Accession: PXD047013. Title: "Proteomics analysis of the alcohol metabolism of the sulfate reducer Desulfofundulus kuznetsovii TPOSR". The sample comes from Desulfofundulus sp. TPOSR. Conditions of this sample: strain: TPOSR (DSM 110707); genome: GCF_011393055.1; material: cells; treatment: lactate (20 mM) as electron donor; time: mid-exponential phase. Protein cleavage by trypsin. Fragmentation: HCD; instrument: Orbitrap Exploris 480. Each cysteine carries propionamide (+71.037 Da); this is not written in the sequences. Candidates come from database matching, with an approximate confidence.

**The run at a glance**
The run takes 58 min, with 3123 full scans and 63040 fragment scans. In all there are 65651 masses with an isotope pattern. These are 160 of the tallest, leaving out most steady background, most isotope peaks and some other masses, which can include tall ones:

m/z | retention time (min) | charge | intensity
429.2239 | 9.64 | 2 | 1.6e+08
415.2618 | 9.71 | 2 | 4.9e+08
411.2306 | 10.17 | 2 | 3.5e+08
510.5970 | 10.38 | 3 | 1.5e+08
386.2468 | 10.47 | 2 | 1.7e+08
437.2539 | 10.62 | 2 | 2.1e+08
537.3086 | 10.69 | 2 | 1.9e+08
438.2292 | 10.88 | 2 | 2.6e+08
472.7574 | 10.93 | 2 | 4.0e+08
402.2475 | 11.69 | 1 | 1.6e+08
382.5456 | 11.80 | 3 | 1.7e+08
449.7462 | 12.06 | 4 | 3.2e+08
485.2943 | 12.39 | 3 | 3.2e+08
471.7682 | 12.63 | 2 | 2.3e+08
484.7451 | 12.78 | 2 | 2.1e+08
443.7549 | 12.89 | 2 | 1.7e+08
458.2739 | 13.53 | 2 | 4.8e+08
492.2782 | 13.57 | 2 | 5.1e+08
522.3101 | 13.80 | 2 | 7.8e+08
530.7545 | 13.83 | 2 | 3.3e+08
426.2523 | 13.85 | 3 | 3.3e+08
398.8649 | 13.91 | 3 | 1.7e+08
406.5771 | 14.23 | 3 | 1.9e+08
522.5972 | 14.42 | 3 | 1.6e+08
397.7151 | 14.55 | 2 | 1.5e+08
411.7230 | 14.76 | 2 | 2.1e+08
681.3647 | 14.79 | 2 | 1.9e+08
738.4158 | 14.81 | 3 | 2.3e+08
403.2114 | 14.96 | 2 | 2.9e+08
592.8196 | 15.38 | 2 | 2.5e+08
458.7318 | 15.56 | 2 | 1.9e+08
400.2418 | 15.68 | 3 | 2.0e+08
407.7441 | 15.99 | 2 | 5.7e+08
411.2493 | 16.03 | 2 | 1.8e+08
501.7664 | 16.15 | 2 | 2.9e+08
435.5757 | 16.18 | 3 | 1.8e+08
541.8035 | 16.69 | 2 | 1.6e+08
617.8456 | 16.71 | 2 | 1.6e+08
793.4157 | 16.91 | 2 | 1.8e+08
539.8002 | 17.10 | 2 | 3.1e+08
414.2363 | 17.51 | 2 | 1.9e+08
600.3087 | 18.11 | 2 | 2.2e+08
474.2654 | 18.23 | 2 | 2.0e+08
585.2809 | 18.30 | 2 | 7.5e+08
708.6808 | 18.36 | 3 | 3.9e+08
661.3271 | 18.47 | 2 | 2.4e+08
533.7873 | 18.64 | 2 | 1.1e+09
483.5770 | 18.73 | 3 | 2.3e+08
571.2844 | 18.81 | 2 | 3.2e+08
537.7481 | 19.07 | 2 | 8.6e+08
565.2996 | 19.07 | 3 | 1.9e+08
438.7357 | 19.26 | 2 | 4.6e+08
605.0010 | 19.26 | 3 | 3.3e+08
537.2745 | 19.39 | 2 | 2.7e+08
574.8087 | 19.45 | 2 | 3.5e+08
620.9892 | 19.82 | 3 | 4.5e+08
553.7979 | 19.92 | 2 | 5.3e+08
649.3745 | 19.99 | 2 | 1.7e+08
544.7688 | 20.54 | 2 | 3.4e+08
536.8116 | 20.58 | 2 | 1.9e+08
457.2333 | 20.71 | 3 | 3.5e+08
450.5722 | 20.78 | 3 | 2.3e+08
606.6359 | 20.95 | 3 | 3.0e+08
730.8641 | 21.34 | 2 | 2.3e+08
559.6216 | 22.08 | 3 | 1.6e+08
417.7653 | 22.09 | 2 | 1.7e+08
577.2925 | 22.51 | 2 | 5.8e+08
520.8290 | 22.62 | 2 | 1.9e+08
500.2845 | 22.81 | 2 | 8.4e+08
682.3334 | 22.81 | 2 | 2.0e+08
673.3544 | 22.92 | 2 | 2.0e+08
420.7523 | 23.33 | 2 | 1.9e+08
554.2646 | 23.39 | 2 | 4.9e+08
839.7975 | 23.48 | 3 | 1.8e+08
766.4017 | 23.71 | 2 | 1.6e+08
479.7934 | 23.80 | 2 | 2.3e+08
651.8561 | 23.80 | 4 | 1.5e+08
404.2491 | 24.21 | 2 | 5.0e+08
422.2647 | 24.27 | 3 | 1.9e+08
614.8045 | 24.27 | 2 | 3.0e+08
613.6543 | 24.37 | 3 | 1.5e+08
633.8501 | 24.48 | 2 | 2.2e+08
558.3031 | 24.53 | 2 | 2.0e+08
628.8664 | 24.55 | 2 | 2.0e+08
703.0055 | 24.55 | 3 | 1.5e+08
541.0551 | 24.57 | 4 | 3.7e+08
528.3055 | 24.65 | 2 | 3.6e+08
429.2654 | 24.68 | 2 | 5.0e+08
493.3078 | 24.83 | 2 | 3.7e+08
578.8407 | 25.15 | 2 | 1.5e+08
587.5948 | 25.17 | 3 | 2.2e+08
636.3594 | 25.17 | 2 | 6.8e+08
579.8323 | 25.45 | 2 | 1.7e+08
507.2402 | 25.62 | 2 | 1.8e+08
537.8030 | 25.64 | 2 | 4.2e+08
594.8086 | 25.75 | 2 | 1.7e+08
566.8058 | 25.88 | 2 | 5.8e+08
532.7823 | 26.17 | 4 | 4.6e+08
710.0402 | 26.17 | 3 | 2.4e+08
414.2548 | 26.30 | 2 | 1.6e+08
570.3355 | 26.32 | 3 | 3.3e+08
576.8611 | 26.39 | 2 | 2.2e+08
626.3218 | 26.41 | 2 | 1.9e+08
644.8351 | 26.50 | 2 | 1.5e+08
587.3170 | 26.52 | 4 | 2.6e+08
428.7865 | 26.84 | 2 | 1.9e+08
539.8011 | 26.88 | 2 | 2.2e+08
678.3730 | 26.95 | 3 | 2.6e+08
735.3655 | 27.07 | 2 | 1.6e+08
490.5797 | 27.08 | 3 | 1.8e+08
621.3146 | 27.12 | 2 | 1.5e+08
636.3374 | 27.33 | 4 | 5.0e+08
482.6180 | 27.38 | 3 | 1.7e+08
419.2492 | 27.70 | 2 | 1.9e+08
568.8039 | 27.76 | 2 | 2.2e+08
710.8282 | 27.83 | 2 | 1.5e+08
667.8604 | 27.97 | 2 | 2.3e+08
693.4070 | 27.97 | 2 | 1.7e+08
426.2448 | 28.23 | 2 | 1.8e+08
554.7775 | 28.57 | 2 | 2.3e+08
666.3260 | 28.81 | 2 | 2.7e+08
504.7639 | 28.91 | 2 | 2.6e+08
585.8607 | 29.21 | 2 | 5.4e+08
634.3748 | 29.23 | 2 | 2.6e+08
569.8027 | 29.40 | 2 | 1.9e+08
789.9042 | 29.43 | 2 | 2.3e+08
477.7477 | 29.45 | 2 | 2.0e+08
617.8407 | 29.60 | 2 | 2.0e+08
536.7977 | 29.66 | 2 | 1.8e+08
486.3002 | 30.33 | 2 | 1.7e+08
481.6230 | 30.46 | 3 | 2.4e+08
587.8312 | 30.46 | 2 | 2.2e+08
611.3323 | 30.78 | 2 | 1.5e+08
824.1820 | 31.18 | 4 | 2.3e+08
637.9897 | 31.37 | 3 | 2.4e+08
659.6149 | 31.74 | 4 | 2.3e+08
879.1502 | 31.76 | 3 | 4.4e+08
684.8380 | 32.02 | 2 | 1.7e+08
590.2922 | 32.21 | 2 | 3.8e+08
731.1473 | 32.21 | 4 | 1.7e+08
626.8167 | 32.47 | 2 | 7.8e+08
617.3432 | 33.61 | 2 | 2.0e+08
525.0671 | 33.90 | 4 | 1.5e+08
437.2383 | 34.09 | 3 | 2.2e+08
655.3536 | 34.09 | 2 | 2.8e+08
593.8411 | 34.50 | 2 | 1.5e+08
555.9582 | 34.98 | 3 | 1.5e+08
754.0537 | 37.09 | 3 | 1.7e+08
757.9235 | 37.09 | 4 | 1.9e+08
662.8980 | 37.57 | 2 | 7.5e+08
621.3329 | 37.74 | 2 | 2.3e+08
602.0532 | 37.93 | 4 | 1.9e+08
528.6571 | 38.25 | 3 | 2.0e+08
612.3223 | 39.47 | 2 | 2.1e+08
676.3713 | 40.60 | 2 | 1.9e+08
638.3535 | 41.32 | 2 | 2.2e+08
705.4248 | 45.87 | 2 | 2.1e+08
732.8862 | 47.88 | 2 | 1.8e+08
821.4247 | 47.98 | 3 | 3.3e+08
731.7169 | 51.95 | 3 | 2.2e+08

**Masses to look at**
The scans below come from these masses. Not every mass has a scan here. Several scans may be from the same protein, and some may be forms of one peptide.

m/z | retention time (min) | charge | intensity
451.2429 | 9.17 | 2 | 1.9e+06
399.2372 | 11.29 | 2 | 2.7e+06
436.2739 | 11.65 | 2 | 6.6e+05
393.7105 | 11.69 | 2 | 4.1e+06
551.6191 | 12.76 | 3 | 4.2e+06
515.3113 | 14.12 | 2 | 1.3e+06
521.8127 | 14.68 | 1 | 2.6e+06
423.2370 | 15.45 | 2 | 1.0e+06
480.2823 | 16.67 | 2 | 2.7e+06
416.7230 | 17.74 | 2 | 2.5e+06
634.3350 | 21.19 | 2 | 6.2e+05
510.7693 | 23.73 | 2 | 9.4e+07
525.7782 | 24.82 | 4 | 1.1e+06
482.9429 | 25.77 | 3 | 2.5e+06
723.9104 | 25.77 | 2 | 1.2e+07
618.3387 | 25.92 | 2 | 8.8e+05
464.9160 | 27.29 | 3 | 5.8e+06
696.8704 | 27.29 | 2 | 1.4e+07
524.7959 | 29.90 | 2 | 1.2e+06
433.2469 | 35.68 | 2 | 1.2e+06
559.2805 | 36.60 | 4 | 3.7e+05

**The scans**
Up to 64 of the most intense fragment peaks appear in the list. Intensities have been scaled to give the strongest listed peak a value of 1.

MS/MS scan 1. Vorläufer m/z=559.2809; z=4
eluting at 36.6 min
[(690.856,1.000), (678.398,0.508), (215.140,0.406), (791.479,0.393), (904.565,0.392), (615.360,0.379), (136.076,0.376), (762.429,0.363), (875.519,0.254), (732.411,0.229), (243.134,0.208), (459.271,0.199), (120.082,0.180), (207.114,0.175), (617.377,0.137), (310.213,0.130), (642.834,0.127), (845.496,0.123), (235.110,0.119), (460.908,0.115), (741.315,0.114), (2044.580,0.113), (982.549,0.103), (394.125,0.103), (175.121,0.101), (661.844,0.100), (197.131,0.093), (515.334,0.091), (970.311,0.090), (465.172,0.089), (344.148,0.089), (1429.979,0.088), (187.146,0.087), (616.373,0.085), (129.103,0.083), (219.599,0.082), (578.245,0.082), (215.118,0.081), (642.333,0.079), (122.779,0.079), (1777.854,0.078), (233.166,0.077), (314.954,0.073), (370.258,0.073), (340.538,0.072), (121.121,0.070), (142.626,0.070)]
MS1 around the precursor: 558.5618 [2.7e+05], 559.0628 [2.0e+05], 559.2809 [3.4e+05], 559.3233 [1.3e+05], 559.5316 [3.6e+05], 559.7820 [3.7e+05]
Leading candidate: YAYDDLLPWDHIDAGVSRK 90%
Explained peaks: 129.103 is y_1-H2O; 136.076 is immonium Y; 207.114 is a_2; 235.110 is b_2; 344.148 is internal DDL; 394.125 is internal YDD; 460.908 is y_12^3; 617.377 is y_6; 642.333 is y_11^2; 690.856 is y_12^2; 732.411 is y_7; 741.315 is b_6; 845.496 is y_8; 982.549 is y_9
Further peaks fit a co-eluting peptide: LTIIYNIIR [z=2] - 175.121 is y_1; 215.140 is b_2; 515.334 is y_4; 678.398 is y_5; 791.479 is y_6; 904.565 is y_7

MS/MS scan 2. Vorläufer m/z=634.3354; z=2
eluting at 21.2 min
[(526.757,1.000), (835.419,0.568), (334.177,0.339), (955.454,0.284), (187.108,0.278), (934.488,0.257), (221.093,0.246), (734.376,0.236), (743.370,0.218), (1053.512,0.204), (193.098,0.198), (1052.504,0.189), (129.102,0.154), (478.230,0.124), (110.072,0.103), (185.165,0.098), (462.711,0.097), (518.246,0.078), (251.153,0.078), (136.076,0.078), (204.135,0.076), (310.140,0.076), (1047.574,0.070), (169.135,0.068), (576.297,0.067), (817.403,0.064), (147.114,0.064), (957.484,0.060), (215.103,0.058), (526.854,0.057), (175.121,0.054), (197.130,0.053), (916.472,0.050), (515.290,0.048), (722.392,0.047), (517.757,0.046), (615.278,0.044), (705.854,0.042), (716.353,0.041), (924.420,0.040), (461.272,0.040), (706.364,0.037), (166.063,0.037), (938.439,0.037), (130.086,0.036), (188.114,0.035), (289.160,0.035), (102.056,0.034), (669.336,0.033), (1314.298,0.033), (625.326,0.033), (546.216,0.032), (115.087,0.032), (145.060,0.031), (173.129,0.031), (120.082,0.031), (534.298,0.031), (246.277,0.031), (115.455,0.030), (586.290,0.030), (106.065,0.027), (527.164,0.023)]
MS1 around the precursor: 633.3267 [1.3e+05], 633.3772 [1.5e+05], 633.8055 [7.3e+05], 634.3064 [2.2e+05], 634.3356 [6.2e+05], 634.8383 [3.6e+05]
Leading candidate: GYLVTGTDTGVGK 99%
Explained peaks: 129.102 is y_1-H2O; 130.086 is y_1-NH3; 136.076 is immonium Y; 147.114 is y_1; 187.108 is y_2-NH3; 188.114 is y_2-NH3+i; 193.098 is a_2; 204.135 is y_2; 221.093 is b_2; 334.177 is b_3; 461.272 is y_5; 515.290 is y_11-H2O^2; 534.298 is b_5; 576.297 is y_6; 625.326 is parent-H2O^2; 716.353 is y_8-H2O; 734.376 is y_8; 817.403 is y_9-H2O; 835.419 is y_9; 916.472 is y_10-H2O; 934.488 is y_10; 1047.574 is y_11

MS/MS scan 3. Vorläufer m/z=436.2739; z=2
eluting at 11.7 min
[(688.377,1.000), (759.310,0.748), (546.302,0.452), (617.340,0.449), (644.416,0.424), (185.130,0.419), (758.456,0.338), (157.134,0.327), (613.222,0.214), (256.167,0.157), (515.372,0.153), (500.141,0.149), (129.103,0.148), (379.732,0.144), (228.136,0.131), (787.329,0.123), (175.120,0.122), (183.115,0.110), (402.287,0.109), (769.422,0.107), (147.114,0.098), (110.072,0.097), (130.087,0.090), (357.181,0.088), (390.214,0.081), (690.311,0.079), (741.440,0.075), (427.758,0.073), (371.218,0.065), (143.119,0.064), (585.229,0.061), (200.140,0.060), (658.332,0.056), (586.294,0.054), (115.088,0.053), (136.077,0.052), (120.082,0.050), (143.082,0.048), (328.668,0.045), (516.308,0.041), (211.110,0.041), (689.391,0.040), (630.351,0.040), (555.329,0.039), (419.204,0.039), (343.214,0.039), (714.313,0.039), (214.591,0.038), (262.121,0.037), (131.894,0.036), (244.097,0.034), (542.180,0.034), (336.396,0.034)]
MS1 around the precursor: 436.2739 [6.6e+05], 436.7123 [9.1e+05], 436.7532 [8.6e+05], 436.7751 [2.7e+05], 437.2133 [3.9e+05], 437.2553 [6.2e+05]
Leading candidate: LNELVRK 80%; else another sequence or form 20%
Explained peaks: 129.103 is y_1-H2O; 130.087 is y_1-NH3; 147.114 is y_1; 200.140 is a_2; 211.110 is b_2-NH3; 228.136 is b_2; 357.181 is b_3; 371.218 is y_6-NH3^2; 379.732 is y_6^2; 402.287 is y_3; 427.758 is parent-NH3^2; 515.372 is y_4; 644.416 is y_5; 741.440 is y_6-NH3; 758.456 is y_6

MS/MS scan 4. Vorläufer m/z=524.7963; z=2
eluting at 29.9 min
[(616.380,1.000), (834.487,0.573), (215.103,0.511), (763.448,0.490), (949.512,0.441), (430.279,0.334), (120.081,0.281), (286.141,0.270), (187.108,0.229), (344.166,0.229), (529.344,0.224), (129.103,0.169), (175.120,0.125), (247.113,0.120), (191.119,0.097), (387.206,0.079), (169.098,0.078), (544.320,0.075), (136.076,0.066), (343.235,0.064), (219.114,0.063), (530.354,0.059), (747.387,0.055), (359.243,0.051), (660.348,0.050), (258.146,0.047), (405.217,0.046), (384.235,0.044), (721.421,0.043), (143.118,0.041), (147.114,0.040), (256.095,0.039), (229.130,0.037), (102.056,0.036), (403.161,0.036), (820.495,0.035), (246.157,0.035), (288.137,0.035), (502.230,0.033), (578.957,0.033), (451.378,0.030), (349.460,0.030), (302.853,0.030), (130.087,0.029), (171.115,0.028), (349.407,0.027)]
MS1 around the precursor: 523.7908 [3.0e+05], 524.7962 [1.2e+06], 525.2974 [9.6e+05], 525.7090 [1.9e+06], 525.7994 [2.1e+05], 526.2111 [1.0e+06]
Leading candidate: VDAFSVALAR 99%
Explained peaks: 120.081 is immonium F; 143.118 is internal VA-CO; 171.115 is internal VA; 175.120 is y_1; 187.108 is a_2; 191.119 is internal AF-CO; 215.103 is b_2; 219.114 is internal AF; 229.130 is y_2-NH3; 246.157 is y_2; 258.146 is a_3; 286.141 is b_3; 359.243 is y_3; 405.217 is internal AFSV; 430.279 is y_4; 502.230 is b_5-H2O; 529.344 is y_5; 616.380 is y_6; 763.448 is y_7; 834.487 is y_8; 949.512 is y_9

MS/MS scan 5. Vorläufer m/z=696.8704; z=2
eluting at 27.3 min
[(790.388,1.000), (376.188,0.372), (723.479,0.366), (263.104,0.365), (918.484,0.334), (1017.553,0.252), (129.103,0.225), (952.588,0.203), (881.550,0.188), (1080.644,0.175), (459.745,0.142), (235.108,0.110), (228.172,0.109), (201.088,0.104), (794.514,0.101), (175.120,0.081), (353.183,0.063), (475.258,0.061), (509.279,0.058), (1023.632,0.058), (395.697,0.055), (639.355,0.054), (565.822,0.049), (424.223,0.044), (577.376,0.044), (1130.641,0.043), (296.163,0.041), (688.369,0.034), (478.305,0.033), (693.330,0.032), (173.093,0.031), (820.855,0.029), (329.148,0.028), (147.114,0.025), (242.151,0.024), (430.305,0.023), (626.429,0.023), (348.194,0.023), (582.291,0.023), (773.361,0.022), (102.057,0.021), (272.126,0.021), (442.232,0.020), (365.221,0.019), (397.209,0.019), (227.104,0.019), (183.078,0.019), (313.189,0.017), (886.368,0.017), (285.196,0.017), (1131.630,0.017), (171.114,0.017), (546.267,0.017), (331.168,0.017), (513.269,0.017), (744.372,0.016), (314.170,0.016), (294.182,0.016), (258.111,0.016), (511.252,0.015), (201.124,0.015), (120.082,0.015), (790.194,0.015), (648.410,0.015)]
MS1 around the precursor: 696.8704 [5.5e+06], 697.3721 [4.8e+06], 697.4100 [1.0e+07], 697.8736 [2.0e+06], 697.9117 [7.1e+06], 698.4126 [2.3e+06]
Leading candidate: DFIVKPFQQDR 99%
Explained peaks: 120.082 is immonium F; 175.120 is y_1; 228.172 is internal VK; 235.108 is a_2; 263.104 is b_2; 348.194 is a_3; 376.188 is b_3; 395.697 is y_6^2; 459.745 is y_7^2; 475.258 is b_4; 509.279 is y_8^2; 546.267 is y_4; 565.822 is y_9^2; 639.355 is y_10^2; 693.330 is y_5; 773.361 is y_6-NH3; 790.388 is y_6; 918.484 is y_7; 1017.553 is y_8; 1130.641 is y_9
Further peaks fit a co-eluting peptide: EALGAASAPPVALVK [z=2] - 147.114 is y_1; 201.088 is b_2; 314.170 is b_3; 430.305 is y_4; 442.232 is b_5; 513.269 is b_6; 626.429 is y_6; 723.479 is y_7; 794.514 is y_8; 881.550 is y_9; 952.588 is y_10; 1080.644 is y_12

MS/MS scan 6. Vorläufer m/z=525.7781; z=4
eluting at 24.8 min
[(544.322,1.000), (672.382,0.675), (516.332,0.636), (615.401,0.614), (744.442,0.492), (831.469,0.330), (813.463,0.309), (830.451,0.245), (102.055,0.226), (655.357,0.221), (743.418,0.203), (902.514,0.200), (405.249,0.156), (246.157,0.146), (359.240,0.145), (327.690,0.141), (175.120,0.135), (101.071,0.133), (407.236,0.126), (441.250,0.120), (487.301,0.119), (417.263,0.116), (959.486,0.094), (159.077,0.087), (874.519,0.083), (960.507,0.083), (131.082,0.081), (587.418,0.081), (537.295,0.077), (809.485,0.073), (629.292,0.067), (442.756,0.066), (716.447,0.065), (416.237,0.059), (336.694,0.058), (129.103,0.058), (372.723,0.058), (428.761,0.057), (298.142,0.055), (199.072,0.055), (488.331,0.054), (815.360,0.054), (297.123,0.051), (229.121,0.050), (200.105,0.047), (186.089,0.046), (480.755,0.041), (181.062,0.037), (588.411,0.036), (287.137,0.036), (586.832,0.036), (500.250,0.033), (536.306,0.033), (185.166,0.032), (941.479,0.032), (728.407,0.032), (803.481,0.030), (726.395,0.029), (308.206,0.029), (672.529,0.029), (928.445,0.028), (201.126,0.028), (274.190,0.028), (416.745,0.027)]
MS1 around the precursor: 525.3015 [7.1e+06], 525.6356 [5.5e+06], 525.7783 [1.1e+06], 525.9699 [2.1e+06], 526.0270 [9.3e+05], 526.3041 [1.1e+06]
Leading candidate: RDVEEADLVLTMTQSHKK 90%
Explained peaks: 101.071 is immonium Q; 102.055 is immonium E; 129.103 is y_1-H2O; 480.755 is y_8^2; 500.250 is b_4; 537.295 is y_9^2; 586.832 is y_10^2; 629.292 is b_5; 728.407 is y_6; 815.360 is b_7; 928.445 is b_8; 960.507 is y_8

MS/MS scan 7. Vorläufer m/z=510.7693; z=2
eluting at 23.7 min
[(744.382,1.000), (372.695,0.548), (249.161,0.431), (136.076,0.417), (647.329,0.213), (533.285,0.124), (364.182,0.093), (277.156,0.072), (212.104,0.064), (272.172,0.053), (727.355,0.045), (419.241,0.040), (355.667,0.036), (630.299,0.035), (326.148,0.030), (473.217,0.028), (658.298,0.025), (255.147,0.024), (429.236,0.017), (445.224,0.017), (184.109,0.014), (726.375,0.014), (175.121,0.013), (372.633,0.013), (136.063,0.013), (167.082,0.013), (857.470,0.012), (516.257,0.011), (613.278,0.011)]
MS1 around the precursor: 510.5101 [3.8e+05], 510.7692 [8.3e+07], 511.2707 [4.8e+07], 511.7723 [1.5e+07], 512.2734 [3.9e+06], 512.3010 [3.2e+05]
Leading candidate: IYPCQK[Acetyl]R 55%; else another sequence or form 45%
Explained peaks: 136.076 is immonium Y; 175.121 is y_1; 249.161 is a_2; 277.156 is b_2; 364.182 is y_5-NH3^2; 372.695 is y_5^2; 473.217 is internal CQK[Acetyl]; 630.299 is y_4-NH3; 647.329 is y_4; 658.298 is b_5-H2O; 727.355 is y_5-NH3; 744.382 is y_5

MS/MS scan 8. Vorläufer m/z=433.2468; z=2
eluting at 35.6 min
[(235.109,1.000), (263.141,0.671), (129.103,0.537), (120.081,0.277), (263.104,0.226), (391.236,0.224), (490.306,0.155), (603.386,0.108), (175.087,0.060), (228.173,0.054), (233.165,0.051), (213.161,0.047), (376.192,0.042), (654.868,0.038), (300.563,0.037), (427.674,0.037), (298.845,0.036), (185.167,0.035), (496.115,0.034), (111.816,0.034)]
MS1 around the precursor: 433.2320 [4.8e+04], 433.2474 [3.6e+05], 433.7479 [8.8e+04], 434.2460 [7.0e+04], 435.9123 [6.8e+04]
Compared with scan 5, this peptide measures about 527.25 Da lighter. The peaks in common include that scan's b_2 and b_3. Shifted by that mass: scan 5's y_6 to 263.141 (y_2 here), y_7 to 391.236 (y_3 here), y_8 to 490.306 (y_4 here), y_9 to 603.386 (y_5 here).
Leading candidate: DFIVKPF 85%; else DFLVKPF 5%
The I/L forms fit the peaks equally well.
Explained peaks for the first candidate: 120.081 is immonium F; 185.167 is internal IV-CO; 213.161 is internal IV; 228.173 is internal VK; 235.109 is a_2; 263.104 is b_2; 263.141 is y_2; 376.192 is b_3; 391.236 is y_3; 490.306 is y_4; 603.386 is y_5

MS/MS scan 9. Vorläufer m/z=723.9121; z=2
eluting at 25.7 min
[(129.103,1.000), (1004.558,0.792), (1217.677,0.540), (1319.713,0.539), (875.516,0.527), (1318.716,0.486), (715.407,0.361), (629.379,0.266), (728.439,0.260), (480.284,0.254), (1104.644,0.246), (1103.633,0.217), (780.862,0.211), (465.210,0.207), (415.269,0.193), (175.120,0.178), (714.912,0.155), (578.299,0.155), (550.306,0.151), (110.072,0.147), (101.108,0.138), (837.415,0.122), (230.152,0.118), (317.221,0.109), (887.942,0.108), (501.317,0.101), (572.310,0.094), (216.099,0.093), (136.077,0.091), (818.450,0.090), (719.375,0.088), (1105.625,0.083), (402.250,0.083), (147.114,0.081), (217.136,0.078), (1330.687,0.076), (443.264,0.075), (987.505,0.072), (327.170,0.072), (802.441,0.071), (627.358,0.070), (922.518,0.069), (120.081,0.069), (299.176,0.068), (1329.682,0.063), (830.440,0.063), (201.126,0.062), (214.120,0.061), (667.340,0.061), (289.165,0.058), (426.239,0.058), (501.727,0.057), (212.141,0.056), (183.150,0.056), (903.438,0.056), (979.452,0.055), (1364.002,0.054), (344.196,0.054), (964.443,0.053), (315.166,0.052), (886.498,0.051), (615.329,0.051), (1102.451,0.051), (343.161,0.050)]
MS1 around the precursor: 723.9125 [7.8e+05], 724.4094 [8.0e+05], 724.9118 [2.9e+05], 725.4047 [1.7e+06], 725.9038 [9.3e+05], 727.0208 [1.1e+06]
Leading candidate: KTNVEFVQVLNR 99%
Explained peaks: 101.108 is a_1; 120.081 is immonium F; 175.120 is y_1; 212.141 is b_2-H2O; 214.120 is internal NV; 216.099 is internal TN; 230.152 is b_2; 289.165 is y_2; 315.166 is internal TNV; 327.170 is b_3-NH3; 343.161 is internal NVE; 344.196 is b_3; 402.250 is y_3; 415.269 is a_4; 426.239 is b_4-NH3; 443.264 is b_4; 501.317 is y_4; 572.310 is b_5; 629.379 is y_5; 714.912 is parent-H2O^2; 715.407 is parent-NH3^2; 719.375 is b_6; 728.439 is y_6; 818.450 is b_7; 875.516 is y_7; 1004.558 is y_8; 1103.633 is y_9; 1104.644 is y_9+i; 1217.677 is y_10; 1318.716 is y_11; 1319.713 is y_11+i

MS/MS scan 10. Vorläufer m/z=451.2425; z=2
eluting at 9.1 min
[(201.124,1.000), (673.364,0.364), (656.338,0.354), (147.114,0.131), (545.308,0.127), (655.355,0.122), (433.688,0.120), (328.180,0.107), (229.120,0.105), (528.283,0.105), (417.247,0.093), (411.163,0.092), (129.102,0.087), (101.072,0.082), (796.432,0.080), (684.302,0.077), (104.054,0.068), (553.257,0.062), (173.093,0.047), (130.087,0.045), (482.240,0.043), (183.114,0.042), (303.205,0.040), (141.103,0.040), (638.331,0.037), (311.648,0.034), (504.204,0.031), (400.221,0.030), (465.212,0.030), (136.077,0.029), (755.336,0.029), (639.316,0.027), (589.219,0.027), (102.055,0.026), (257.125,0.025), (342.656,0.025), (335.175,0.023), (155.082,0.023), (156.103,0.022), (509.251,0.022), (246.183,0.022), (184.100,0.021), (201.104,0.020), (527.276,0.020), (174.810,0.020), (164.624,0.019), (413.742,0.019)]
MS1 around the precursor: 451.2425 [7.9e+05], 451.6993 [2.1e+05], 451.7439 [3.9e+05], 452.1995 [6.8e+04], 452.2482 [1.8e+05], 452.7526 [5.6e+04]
Leading candidate: DIQQNGVK 99%
Explained peaks: 101.072 is immonium Q; 129.102 is y_1-H2O; 130.087 is y_1-NH3; 147.114 is y_1; 201.124 is a_2; 229.120 is b_2; 246.183 is y_2; 257.125 is internal QQ; 303.205 is y_3; 400.221 is y_4-NH3; 417.247 is y_4; 528.283 is y_5-NH3; 545.308 is y_5; 656.338 is y_6-NH3; 673.364 is y_6

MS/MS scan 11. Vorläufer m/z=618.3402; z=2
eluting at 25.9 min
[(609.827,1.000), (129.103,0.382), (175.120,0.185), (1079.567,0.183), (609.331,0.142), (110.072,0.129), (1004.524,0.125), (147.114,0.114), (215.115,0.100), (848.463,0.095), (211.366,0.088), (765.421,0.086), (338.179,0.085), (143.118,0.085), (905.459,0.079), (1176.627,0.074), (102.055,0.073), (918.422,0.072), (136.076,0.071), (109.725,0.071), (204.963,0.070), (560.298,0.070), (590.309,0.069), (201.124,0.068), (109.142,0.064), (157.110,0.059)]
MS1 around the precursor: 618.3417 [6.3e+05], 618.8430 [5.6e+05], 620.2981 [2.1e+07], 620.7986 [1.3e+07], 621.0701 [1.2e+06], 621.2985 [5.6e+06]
Leading candidate: unassigned

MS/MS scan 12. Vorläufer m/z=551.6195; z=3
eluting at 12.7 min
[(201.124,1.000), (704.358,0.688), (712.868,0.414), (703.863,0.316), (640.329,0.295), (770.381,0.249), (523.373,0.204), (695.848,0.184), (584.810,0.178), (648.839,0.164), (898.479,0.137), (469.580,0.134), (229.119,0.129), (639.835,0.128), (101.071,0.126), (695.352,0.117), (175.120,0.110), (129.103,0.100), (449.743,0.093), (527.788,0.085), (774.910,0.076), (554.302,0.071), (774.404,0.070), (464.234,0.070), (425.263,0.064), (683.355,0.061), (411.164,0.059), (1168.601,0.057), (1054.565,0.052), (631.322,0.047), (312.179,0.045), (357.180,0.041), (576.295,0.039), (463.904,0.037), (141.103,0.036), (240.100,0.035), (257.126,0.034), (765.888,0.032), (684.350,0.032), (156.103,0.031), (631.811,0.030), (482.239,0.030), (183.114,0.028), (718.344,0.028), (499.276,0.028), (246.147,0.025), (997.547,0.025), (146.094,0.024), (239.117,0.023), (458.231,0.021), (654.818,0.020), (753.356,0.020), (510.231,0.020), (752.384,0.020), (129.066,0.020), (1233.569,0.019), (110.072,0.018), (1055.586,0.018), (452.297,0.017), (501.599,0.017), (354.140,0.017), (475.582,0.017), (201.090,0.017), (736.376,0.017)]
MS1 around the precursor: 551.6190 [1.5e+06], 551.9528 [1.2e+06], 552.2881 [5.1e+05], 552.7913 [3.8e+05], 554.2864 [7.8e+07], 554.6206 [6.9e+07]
Relative to scan 10, this peptide measures about 751.37 Da heavier. Recurring here: scan 10's b_2. Moved by the same mass: that scan's y_1 to 898.479 (y_7 here), y_2 to 997.547 (y_8 here), y_3 to 1054.565 (y_9 here), y_4 to 1168.601 (y_10 here).
Leading candidate: DIQQNGVKSEELHR 99%
Explained peaks: 101.071 is immonium Q; 110.072 is immonium H; 175.120 is y_1; 201.124 is a_2; 229.119 is b_2; 257.126 is internal QQ; 312.179 is y_2; 357.180 is b_3; 425.263 is y_3; 449.743 is y_7^2; 475.582 is y_12^3; 499.276 is y_8^2; 527.788 is y_9^2; 554.302 is y_4; 576.295 is y_10-NH3^2; 584.810 is y_10^2; 639.835 is y_11-H2O^2; 640.329 is y_11-NH3^2; 648.839 is y_11^2; 683.355 is y_5; 703.863 is y_12-H2O^2; 704.358 is y_12-NH3^2; 712.868 is y_12^2; 753.356 is y_6-NH3; 770.381 is y_6; 898.479 is y_7; 997.547 is y_8; 1054.565 is y_9; 1168.601 is y_10

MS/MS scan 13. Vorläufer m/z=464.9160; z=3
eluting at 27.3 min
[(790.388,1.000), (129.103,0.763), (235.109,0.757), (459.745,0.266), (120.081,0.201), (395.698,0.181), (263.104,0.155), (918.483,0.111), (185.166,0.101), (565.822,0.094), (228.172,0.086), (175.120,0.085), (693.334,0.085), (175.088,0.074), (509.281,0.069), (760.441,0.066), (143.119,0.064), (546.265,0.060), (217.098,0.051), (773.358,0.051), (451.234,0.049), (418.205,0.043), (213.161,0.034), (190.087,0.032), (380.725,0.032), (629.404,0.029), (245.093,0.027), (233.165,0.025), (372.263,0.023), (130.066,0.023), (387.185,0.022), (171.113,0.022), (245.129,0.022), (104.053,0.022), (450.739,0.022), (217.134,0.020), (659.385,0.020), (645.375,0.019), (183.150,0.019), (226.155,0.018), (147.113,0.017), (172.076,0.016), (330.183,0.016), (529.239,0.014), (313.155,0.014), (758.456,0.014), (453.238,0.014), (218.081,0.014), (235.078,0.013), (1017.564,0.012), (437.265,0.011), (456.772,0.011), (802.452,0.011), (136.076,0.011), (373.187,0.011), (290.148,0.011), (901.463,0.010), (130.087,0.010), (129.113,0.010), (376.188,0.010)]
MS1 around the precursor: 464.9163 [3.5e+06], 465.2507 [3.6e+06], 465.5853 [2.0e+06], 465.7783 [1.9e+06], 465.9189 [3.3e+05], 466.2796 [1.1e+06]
The same neutral mass as scan 5, at another charge and at about the same time. Shared peaks include scan 5's y_4, y_5, y_6, y_6^2, y_7, y_7^2, y_8^2 and y_9^2.
Leading candidate: DFIVKPFQQDR 99%
Explained peaks: 120.081 is immonium F; 129.113 is immonium R; 175.120 is y_1; 185.166 is internal IV-CO; 213.161 is internal IV; 217.134 is internal PF-CO; 226.155 is internal KP; 228.172 is internal VK; 235.109 is a_2; 245.093 is b_2-H2O; 245.129 is internal PF; 263.104 is b_2; 290.148 is y_2; 373.187 is internal PFQ; 376.188 is b_3; 387.185 is y_6-NH3^2; 395.698 is y_6^2; 418.205 is y_3; 450.739 is y_7-H2O^2; 451.234 is y_7-NH3^2; 459.745 is y_7^2; 509.281 is y_8^2; 529.239 is y_4-NH3; 546.265 is y_4; 565.822 is y_9^2; 693.334 is y_5; 773.358 is y_6-NH3; 790.388 is y_6; 901.463 is y_7-NH3; 918.483 is y_7

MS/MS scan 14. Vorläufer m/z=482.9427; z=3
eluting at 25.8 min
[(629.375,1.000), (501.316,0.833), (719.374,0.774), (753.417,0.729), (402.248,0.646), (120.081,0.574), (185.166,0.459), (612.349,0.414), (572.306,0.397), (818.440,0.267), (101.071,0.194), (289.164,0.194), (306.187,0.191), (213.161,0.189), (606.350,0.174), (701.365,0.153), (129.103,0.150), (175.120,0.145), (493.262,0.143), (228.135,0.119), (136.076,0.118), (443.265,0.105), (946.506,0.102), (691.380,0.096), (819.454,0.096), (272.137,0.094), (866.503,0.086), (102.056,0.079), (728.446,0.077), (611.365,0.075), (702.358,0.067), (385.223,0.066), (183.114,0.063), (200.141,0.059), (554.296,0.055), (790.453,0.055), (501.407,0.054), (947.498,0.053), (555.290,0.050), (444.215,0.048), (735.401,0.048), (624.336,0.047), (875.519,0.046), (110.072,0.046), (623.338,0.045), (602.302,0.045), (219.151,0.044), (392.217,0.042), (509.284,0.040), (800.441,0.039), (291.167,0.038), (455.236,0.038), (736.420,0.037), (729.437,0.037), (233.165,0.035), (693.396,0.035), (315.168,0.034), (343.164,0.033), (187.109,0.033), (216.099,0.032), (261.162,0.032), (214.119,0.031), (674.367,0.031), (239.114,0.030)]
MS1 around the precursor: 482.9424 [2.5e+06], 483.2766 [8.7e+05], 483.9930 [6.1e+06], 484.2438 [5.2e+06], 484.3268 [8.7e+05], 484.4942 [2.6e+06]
The same neutral mass as scan 9, at another charge and at about the same time. Shared peaks include that scan's b_7, y_1, y_2, y_3, y_4, y_5, y_6 and y_7.
Leading candidate: KTNVEFVQVLNR 99%
Explained peaks: 101.071 is immonium Q; 102.056 is immonium E; 120.081 is immonium F; 175.120 is y_1; 200.141 is internal VQ-CO; 214.119 is internal NV; 216.099 is internal TN; 228.135 is internal VQ; 272.137 is y_2-NH3; 289.164 is y_2; 315.168 is internal TNV; 343.164 is internal NVE; 385.223 is y_3-NH3; 402.248 is y_3; 443.265 is b_4; 501.316 is y_4; 554.296 is b_5-H2O; 572.306 is b_5; 612.349 is y_5-NH3; 629.375 is y_5; 691.380 is a_6; 701.365 is b_6-H2O; 719.374 is b_6; 728.446 is y_6; 790.453 is a_7; 800.441 is b_7-H2O; 818.440 is b_7; 875.519 is y_7; 946.506 is b_8
Further peaks fit a co-eluting peptide: VIFLTTGSK [z=2] - 213.161 is b_2; 291.167 is y_3; 392.217 is y_4; 493.262 is y_5; 606.350 is y_6; 753.417 is y_7; 866.503 is y_8

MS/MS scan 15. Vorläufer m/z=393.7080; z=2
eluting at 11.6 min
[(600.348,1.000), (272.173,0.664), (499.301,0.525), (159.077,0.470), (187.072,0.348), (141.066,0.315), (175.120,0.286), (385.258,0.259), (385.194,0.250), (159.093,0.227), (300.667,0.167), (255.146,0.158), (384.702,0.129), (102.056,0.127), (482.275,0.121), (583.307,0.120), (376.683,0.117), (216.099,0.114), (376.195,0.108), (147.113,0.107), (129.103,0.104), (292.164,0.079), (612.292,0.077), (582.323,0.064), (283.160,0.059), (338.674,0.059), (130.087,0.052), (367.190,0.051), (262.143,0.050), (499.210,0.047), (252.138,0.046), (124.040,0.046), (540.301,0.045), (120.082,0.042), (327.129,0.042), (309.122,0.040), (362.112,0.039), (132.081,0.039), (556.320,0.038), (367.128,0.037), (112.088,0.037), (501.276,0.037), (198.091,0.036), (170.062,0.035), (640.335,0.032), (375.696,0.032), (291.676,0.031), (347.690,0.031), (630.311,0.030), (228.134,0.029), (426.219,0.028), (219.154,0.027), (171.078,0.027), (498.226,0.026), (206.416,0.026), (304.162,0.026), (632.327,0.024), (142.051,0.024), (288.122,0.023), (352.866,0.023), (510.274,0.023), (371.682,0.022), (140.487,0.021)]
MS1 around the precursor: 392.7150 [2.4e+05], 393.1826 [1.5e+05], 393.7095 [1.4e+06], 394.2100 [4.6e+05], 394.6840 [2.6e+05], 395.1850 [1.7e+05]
Leading candidate: GETLNPR 55%; else GETNLPR 5%; else another sequence or form 40%
The order of two neighbouring residues is in doubt.
Explained peaks for the first candidate: 102.056 is immonium E; 112.088 is immonium R-NH3; 159.077 is a_2; 175.120 is y_1; 187.072 is b_2; 228.134 is internal LN; 255.146 is y_2-NH3; 272.173 is y_2; 288.122 is b_3; 291.676 is y_5-H2O^2; 292.164 is y_5-NH3^2; 384.702 is parent-H2O^2; 385.194 is parent-NH3^2; 482.275 is y_4-NH3; 498.226 is b_5-NH3; 499.301 is y_4; 600.348 is y_5

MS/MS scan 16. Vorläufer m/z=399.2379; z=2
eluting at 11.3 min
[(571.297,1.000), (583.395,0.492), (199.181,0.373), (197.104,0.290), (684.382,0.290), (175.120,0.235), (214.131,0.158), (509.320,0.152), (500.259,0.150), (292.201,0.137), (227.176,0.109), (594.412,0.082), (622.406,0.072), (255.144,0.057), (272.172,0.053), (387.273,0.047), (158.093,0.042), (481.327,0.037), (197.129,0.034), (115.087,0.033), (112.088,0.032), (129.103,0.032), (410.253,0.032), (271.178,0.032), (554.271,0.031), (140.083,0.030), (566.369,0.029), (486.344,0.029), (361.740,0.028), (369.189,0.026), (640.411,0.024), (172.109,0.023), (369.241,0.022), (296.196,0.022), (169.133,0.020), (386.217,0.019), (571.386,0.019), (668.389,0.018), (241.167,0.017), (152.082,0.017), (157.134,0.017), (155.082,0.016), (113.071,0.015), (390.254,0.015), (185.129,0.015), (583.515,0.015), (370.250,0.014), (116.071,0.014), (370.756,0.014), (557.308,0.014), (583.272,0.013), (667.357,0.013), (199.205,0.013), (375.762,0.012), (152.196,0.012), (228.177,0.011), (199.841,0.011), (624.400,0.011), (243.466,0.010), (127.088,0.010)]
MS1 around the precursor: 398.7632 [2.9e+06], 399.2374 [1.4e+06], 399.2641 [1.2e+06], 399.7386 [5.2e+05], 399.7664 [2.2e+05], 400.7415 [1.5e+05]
Leading candidate: LLANNPR 99%
Explained peaks: 112.088 is immonium R-NH3; 157.134 is internal LA-CO; 158.093 is y_1-NH3; 175.120 is y_1; 185.129 is internal LA; 199.181 is a_2; 227.176 is b_2; 255.144 is y_2-NH3; 272.172 is y_2; 369.189 is y_3-NH3; 386.217 is y_3; 500.259 is y_4; 554.271 is y_5-NH3; 571.297 is y_5; 667.357 is y_6-NH3; 684.382 is y_6

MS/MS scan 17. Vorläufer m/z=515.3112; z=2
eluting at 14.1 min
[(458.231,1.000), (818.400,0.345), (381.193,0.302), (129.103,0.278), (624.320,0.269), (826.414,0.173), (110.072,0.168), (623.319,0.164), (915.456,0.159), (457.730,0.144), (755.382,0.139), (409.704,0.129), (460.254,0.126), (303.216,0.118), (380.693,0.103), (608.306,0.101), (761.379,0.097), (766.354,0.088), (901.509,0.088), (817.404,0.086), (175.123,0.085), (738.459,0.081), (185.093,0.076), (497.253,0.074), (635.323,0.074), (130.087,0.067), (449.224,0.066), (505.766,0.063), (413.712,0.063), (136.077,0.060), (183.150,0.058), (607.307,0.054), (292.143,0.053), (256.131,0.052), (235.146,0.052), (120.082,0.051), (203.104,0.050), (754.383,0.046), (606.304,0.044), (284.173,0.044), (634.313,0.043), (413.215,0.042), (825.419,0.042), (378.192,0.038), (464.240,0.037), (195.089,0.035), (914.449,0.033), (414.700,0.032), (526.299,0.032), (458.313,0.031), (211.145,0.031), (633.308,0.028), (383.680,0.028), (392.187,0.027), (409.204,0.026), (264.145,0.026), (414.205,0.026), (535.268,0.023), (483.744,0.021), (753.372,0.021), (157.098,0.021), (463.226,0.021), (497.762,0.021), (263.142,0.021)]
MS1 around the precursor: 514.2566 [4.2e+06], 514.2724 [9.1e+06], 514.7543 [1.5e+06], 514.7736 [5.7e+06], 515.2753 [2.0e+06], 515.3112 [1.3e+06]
Leading candidate: KYLVLEHK 90%
Explained peaks: 110.072 is immonium H; 129.103 is y_1-H2O; 130.087 is y_1-NH3; 136.077 is immonium Y; 284.173 is y_2; 413.215 is y_3; 526.299 is y_4; 738.459 is y_6; 901.509 is y_7

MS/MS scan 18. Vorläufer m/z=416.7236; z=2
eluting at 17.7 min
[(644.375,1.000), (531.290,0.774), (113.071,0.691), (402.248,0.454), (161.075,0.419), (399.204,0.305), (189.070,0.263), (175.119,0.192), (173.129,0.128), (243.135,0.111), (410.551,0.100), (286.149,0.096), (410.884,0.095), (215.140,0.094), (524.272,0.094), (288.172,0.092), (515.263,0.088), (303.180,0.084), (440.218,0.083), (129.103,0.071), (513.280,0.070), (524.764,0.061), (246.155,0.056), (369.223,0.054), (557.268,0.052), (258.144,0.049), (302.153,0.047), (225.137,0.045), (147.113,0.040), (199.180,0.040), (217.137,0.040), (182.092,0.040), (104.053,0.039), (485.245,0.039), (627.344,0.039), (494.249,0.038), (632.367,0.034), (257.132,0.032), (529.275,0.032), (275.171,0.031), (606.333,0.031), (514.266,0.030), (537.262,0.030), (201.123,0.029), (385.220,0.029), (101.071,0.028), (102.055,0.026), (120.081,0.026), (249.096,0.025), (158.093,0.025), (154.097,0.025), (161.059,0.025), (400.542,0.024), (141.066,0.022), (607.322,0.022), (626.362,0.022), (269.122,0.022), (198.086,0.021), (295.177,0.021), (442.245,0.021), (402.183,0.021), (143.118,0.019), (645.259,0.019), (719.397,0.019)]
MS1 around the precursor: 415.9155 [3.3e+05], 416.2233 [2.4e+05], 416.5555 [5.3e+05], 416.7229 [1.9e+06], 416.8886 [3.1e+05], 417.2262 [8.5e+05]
Leading candidate: GMLEVQR 90%
Explained peaks: 101.071 is immonium Q; 102.055 is immonium E; 104.053 is immonium M; 158.093 is y_1-NH3; 161.075 is a_2; 175.119 is y_1; 189.070 is b_2; 215.140 is internal LE-CO; 243.135 is internal LE; 286.149 is y_2-NH3; 302.153 is b_3; 303.180 is y_2; 385.220 is y_3-NH3; 402.248 is y_3; 513.280 is y_4-H2O; 514.266 is y_4-NH3; 531.290 is y_4; 626.362 is y_5-H2O; 627.344 is y_5-NH3; 644.375 is y_5

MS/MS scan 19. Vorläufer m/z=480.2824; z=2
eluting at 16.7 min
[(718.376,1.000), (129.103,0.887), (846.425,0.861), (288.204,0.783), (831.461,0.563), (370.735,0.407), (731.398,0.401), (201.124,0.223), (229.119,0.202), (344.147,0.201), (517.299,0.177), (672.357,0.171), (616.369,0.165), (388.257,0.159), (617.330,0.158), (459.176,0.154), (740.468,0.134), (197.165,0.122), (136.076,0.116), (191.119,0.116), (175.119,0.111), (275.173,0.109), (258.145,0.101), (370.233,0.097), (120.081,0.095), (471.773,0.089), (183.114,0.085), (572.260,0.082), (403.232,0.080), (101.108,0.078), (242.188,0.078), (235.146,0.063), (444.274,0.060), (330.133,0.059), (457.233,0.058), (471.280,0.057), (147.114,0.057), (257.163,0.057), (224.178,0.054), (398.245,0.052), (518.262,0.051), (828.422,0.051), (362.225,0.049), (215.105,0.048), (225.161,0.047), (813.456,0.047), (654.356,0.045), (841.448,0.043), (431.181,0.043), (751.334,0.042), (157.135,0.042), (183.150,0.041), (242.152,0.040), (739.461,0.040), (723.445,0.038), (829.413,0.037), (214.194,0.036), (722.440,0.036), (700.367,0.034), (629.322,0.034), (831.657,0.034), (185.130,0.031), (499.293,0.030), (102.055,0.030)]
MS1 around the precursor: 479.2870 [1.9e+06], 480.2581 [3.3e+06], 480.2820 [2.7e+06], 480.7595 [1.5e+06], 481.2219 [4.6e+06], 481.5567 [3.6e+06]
Leading candidate: KLTVDDIR 99%
Explained peaks: 101.108 is a_1; 175.119 is y_1; 214.194 is a_2; 224.178 is b_2-H2O; 225.161 is b_2-NH3; 242.188 is b_2; 288.204 is y_2; 330.133 is internal VDD; 403.232 is y_3; 431.181 is internal TVDD; 471.280 is parent-H2O^2; 471.773 is parent-NH3^2; 518.262 is y_4; 617.330 is y_5; 654.356 is b_6-H2O; 672.357 is b_6; 700.367 is y_6-H2O; 718.376 is y_6; 813.456 is y_7-H2O; 831.461 is y_7
Further peaks fit a co-eluting peptide: IDDVELQK [z=2] - 147.114 is y_1; 229.119 is b_2; 275.173 is y_2; 344.147 is b_3; 388.257 is y_3; 517.299 is y_4; 572.260 is b_5; 616.369 is y_5; 731.398 is y_6; 846.425 is y_7

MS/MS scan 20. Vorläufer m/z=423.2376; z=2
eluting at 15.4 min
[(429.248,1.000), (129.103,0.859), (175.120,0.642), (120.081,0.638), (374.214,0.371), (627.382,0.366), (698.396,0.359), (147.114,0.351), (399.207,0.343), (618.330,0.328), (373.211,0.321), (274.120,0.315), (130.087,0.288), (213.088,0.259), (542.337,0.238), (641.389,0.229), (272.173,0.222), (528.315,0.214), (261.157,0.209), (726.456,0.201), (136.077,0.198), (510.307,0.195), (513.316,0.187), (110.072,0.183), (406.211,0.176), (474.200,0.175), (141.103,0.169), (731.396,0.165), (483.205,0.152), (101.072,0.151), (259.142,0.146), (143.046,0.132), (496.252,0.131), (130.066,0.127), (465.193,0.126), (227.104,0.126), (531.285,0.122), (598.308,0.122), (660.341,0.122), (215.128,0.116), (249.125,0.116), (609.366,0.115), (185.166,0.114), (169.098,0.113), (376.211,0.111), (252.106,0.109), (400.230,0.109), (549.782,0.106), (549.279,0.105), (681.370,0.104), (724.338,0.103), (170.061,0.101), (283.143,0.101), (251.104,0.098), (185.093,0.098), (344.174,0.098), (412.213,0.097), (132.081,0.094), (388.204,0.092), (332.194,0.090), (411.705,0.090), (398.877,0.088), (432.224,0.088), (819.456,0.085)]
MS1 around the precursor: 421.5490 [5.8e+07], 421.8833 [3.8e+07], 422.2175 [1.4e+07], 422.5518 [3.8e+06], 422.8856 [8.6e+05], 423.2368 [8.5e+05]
Leading candidate: FGQIQPR 95%
Explained peaks: 101.072 is immonium Q; 120.081 is immonium F; 175.120 is y_1; 272.173 is y_2; 400.230 is y_3; 513.316 is y_4; 681.370 is y_6-NH3; 698.396 is y_6
Further peaks fit a co-eluting peptide: KVAAGTVVIPANK [z=3] - 147.114 is y_1; 261.157 is y_2; 332.194 is y_3; 429.248 is y_4; 528.315 is b_6; 627.382 is b_7; 726.456 is b_8

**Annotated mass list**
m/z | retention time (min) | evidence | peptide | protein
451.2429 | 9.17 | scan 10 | DIQQNGVK | Predicted Zn-dependent peptidase (A0A1M6B6A6)
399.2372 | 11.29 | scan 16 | LLANNPR | Alcohol dehydrogenase, class IV (A0A1M6G6R9)
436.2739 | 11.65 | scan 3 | LNELVRK (uncertain) | Putative zinc-or iron-chelating domain-containing protein (A0A1M6EVQ5), if the peptide is right
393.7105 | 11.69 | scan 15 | GETLNPR (uncertain) | Recombinase domain-containing protein (A0A6N7IUT8), if the peptide is right
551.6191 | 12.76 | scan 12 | DIQQNGVKSEELHR | Predicted Zn-dependent peptidase (A0A1M6B6A6)
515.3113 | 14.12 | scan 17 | KYLVLEHK | Radical SAM family uncharacterized protein (A0A1M6FIS1)
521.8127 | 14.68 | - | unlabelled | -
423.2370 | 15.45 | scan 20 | FGQIQPR | Acetoacetyl-CoA synthetase (A0A1M6CVI3)
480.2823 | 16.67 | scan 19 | KLTVDDIR | Alcohol dehydrogenase, class IV (A0A1M6G6R9)
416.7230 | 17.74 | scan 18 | GMLEVQR | Radical SAM family uncharacterized protein (A0A1M6FIS1)
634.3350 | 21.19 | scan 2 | GYLVTGTDTGVGK | bioD
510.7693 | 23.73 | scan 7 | IYPCQK[Acetyl]R (uncertain) | Recombinase domain-containing protein (A0A6N7IUT8), if the peptide is right
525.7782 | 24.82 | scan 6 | RDVEEADLVLTMTQSHKK | Protein-tyrosine phosphatase (A0A1M6HMX2)
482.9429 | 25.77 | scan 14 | KTNVEFVQVLNR | dapF
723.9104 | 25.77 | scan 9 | KTNVEFVQVLNR | dapF
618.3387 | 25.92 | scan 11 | unlabelled | -
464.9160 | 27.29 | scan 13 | DFIVKPFQQDR | Stage 0 sporulation protein A homolog (A0A6N7IQF2)
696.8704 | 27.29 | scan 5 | DFIVKPFQQDR | Stage 0 sporulation protein A homolog (A0A6N7IQF2)
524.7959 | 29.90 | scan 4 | VDAFSVALAR | Radical SAM family uncharacterized protein (A0A1M6FIS1)
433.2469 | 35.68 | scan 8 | DFIVKPF | Stage 0 sporulation protein A homolog (A0A6N7IQF2)
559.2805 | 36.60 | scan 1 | YAYDDLLPWDHIDAGVSRK | Radical SAM family uncharacterized protein (A0A1M6FIS1)

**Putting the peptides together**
- Scans 1, 4, 17 and 18: 4 peptides of Radical SAM family uncharacterized protein (SAMN02745219_01483, A0A1M6FIS1, Desulfofundulus thermosubterraneus). These scans cover residues 258-264, 344-353 and 554-579 of its 619 residues.
- Scans 5, 8 and 13: 2 peptides of Stage 0 sporulation protein A homolog (GFC01_03850, A0A6N7IQF2, Desulfofundulus thermobenzoicus). These scans cover residues 100-110 of its 125 residues.
- Scans 10 and 12: 2 peptides of Predicted Zn-dependent peptidase (SAMN02745219_00318, A0A1M6B6A6, Desulfofundulus thermosubterraneus). These scans cover residues 321-334 of its 421 residues.
- Scans 16 and 19: 2 peptides of Alcohol dehydrogenase, class IV (SAMN02745219_01651, A0A1M6G6R9, Desulfofundulus thermosubterraneus). These scans cover residues 363-377 of its 384 residues.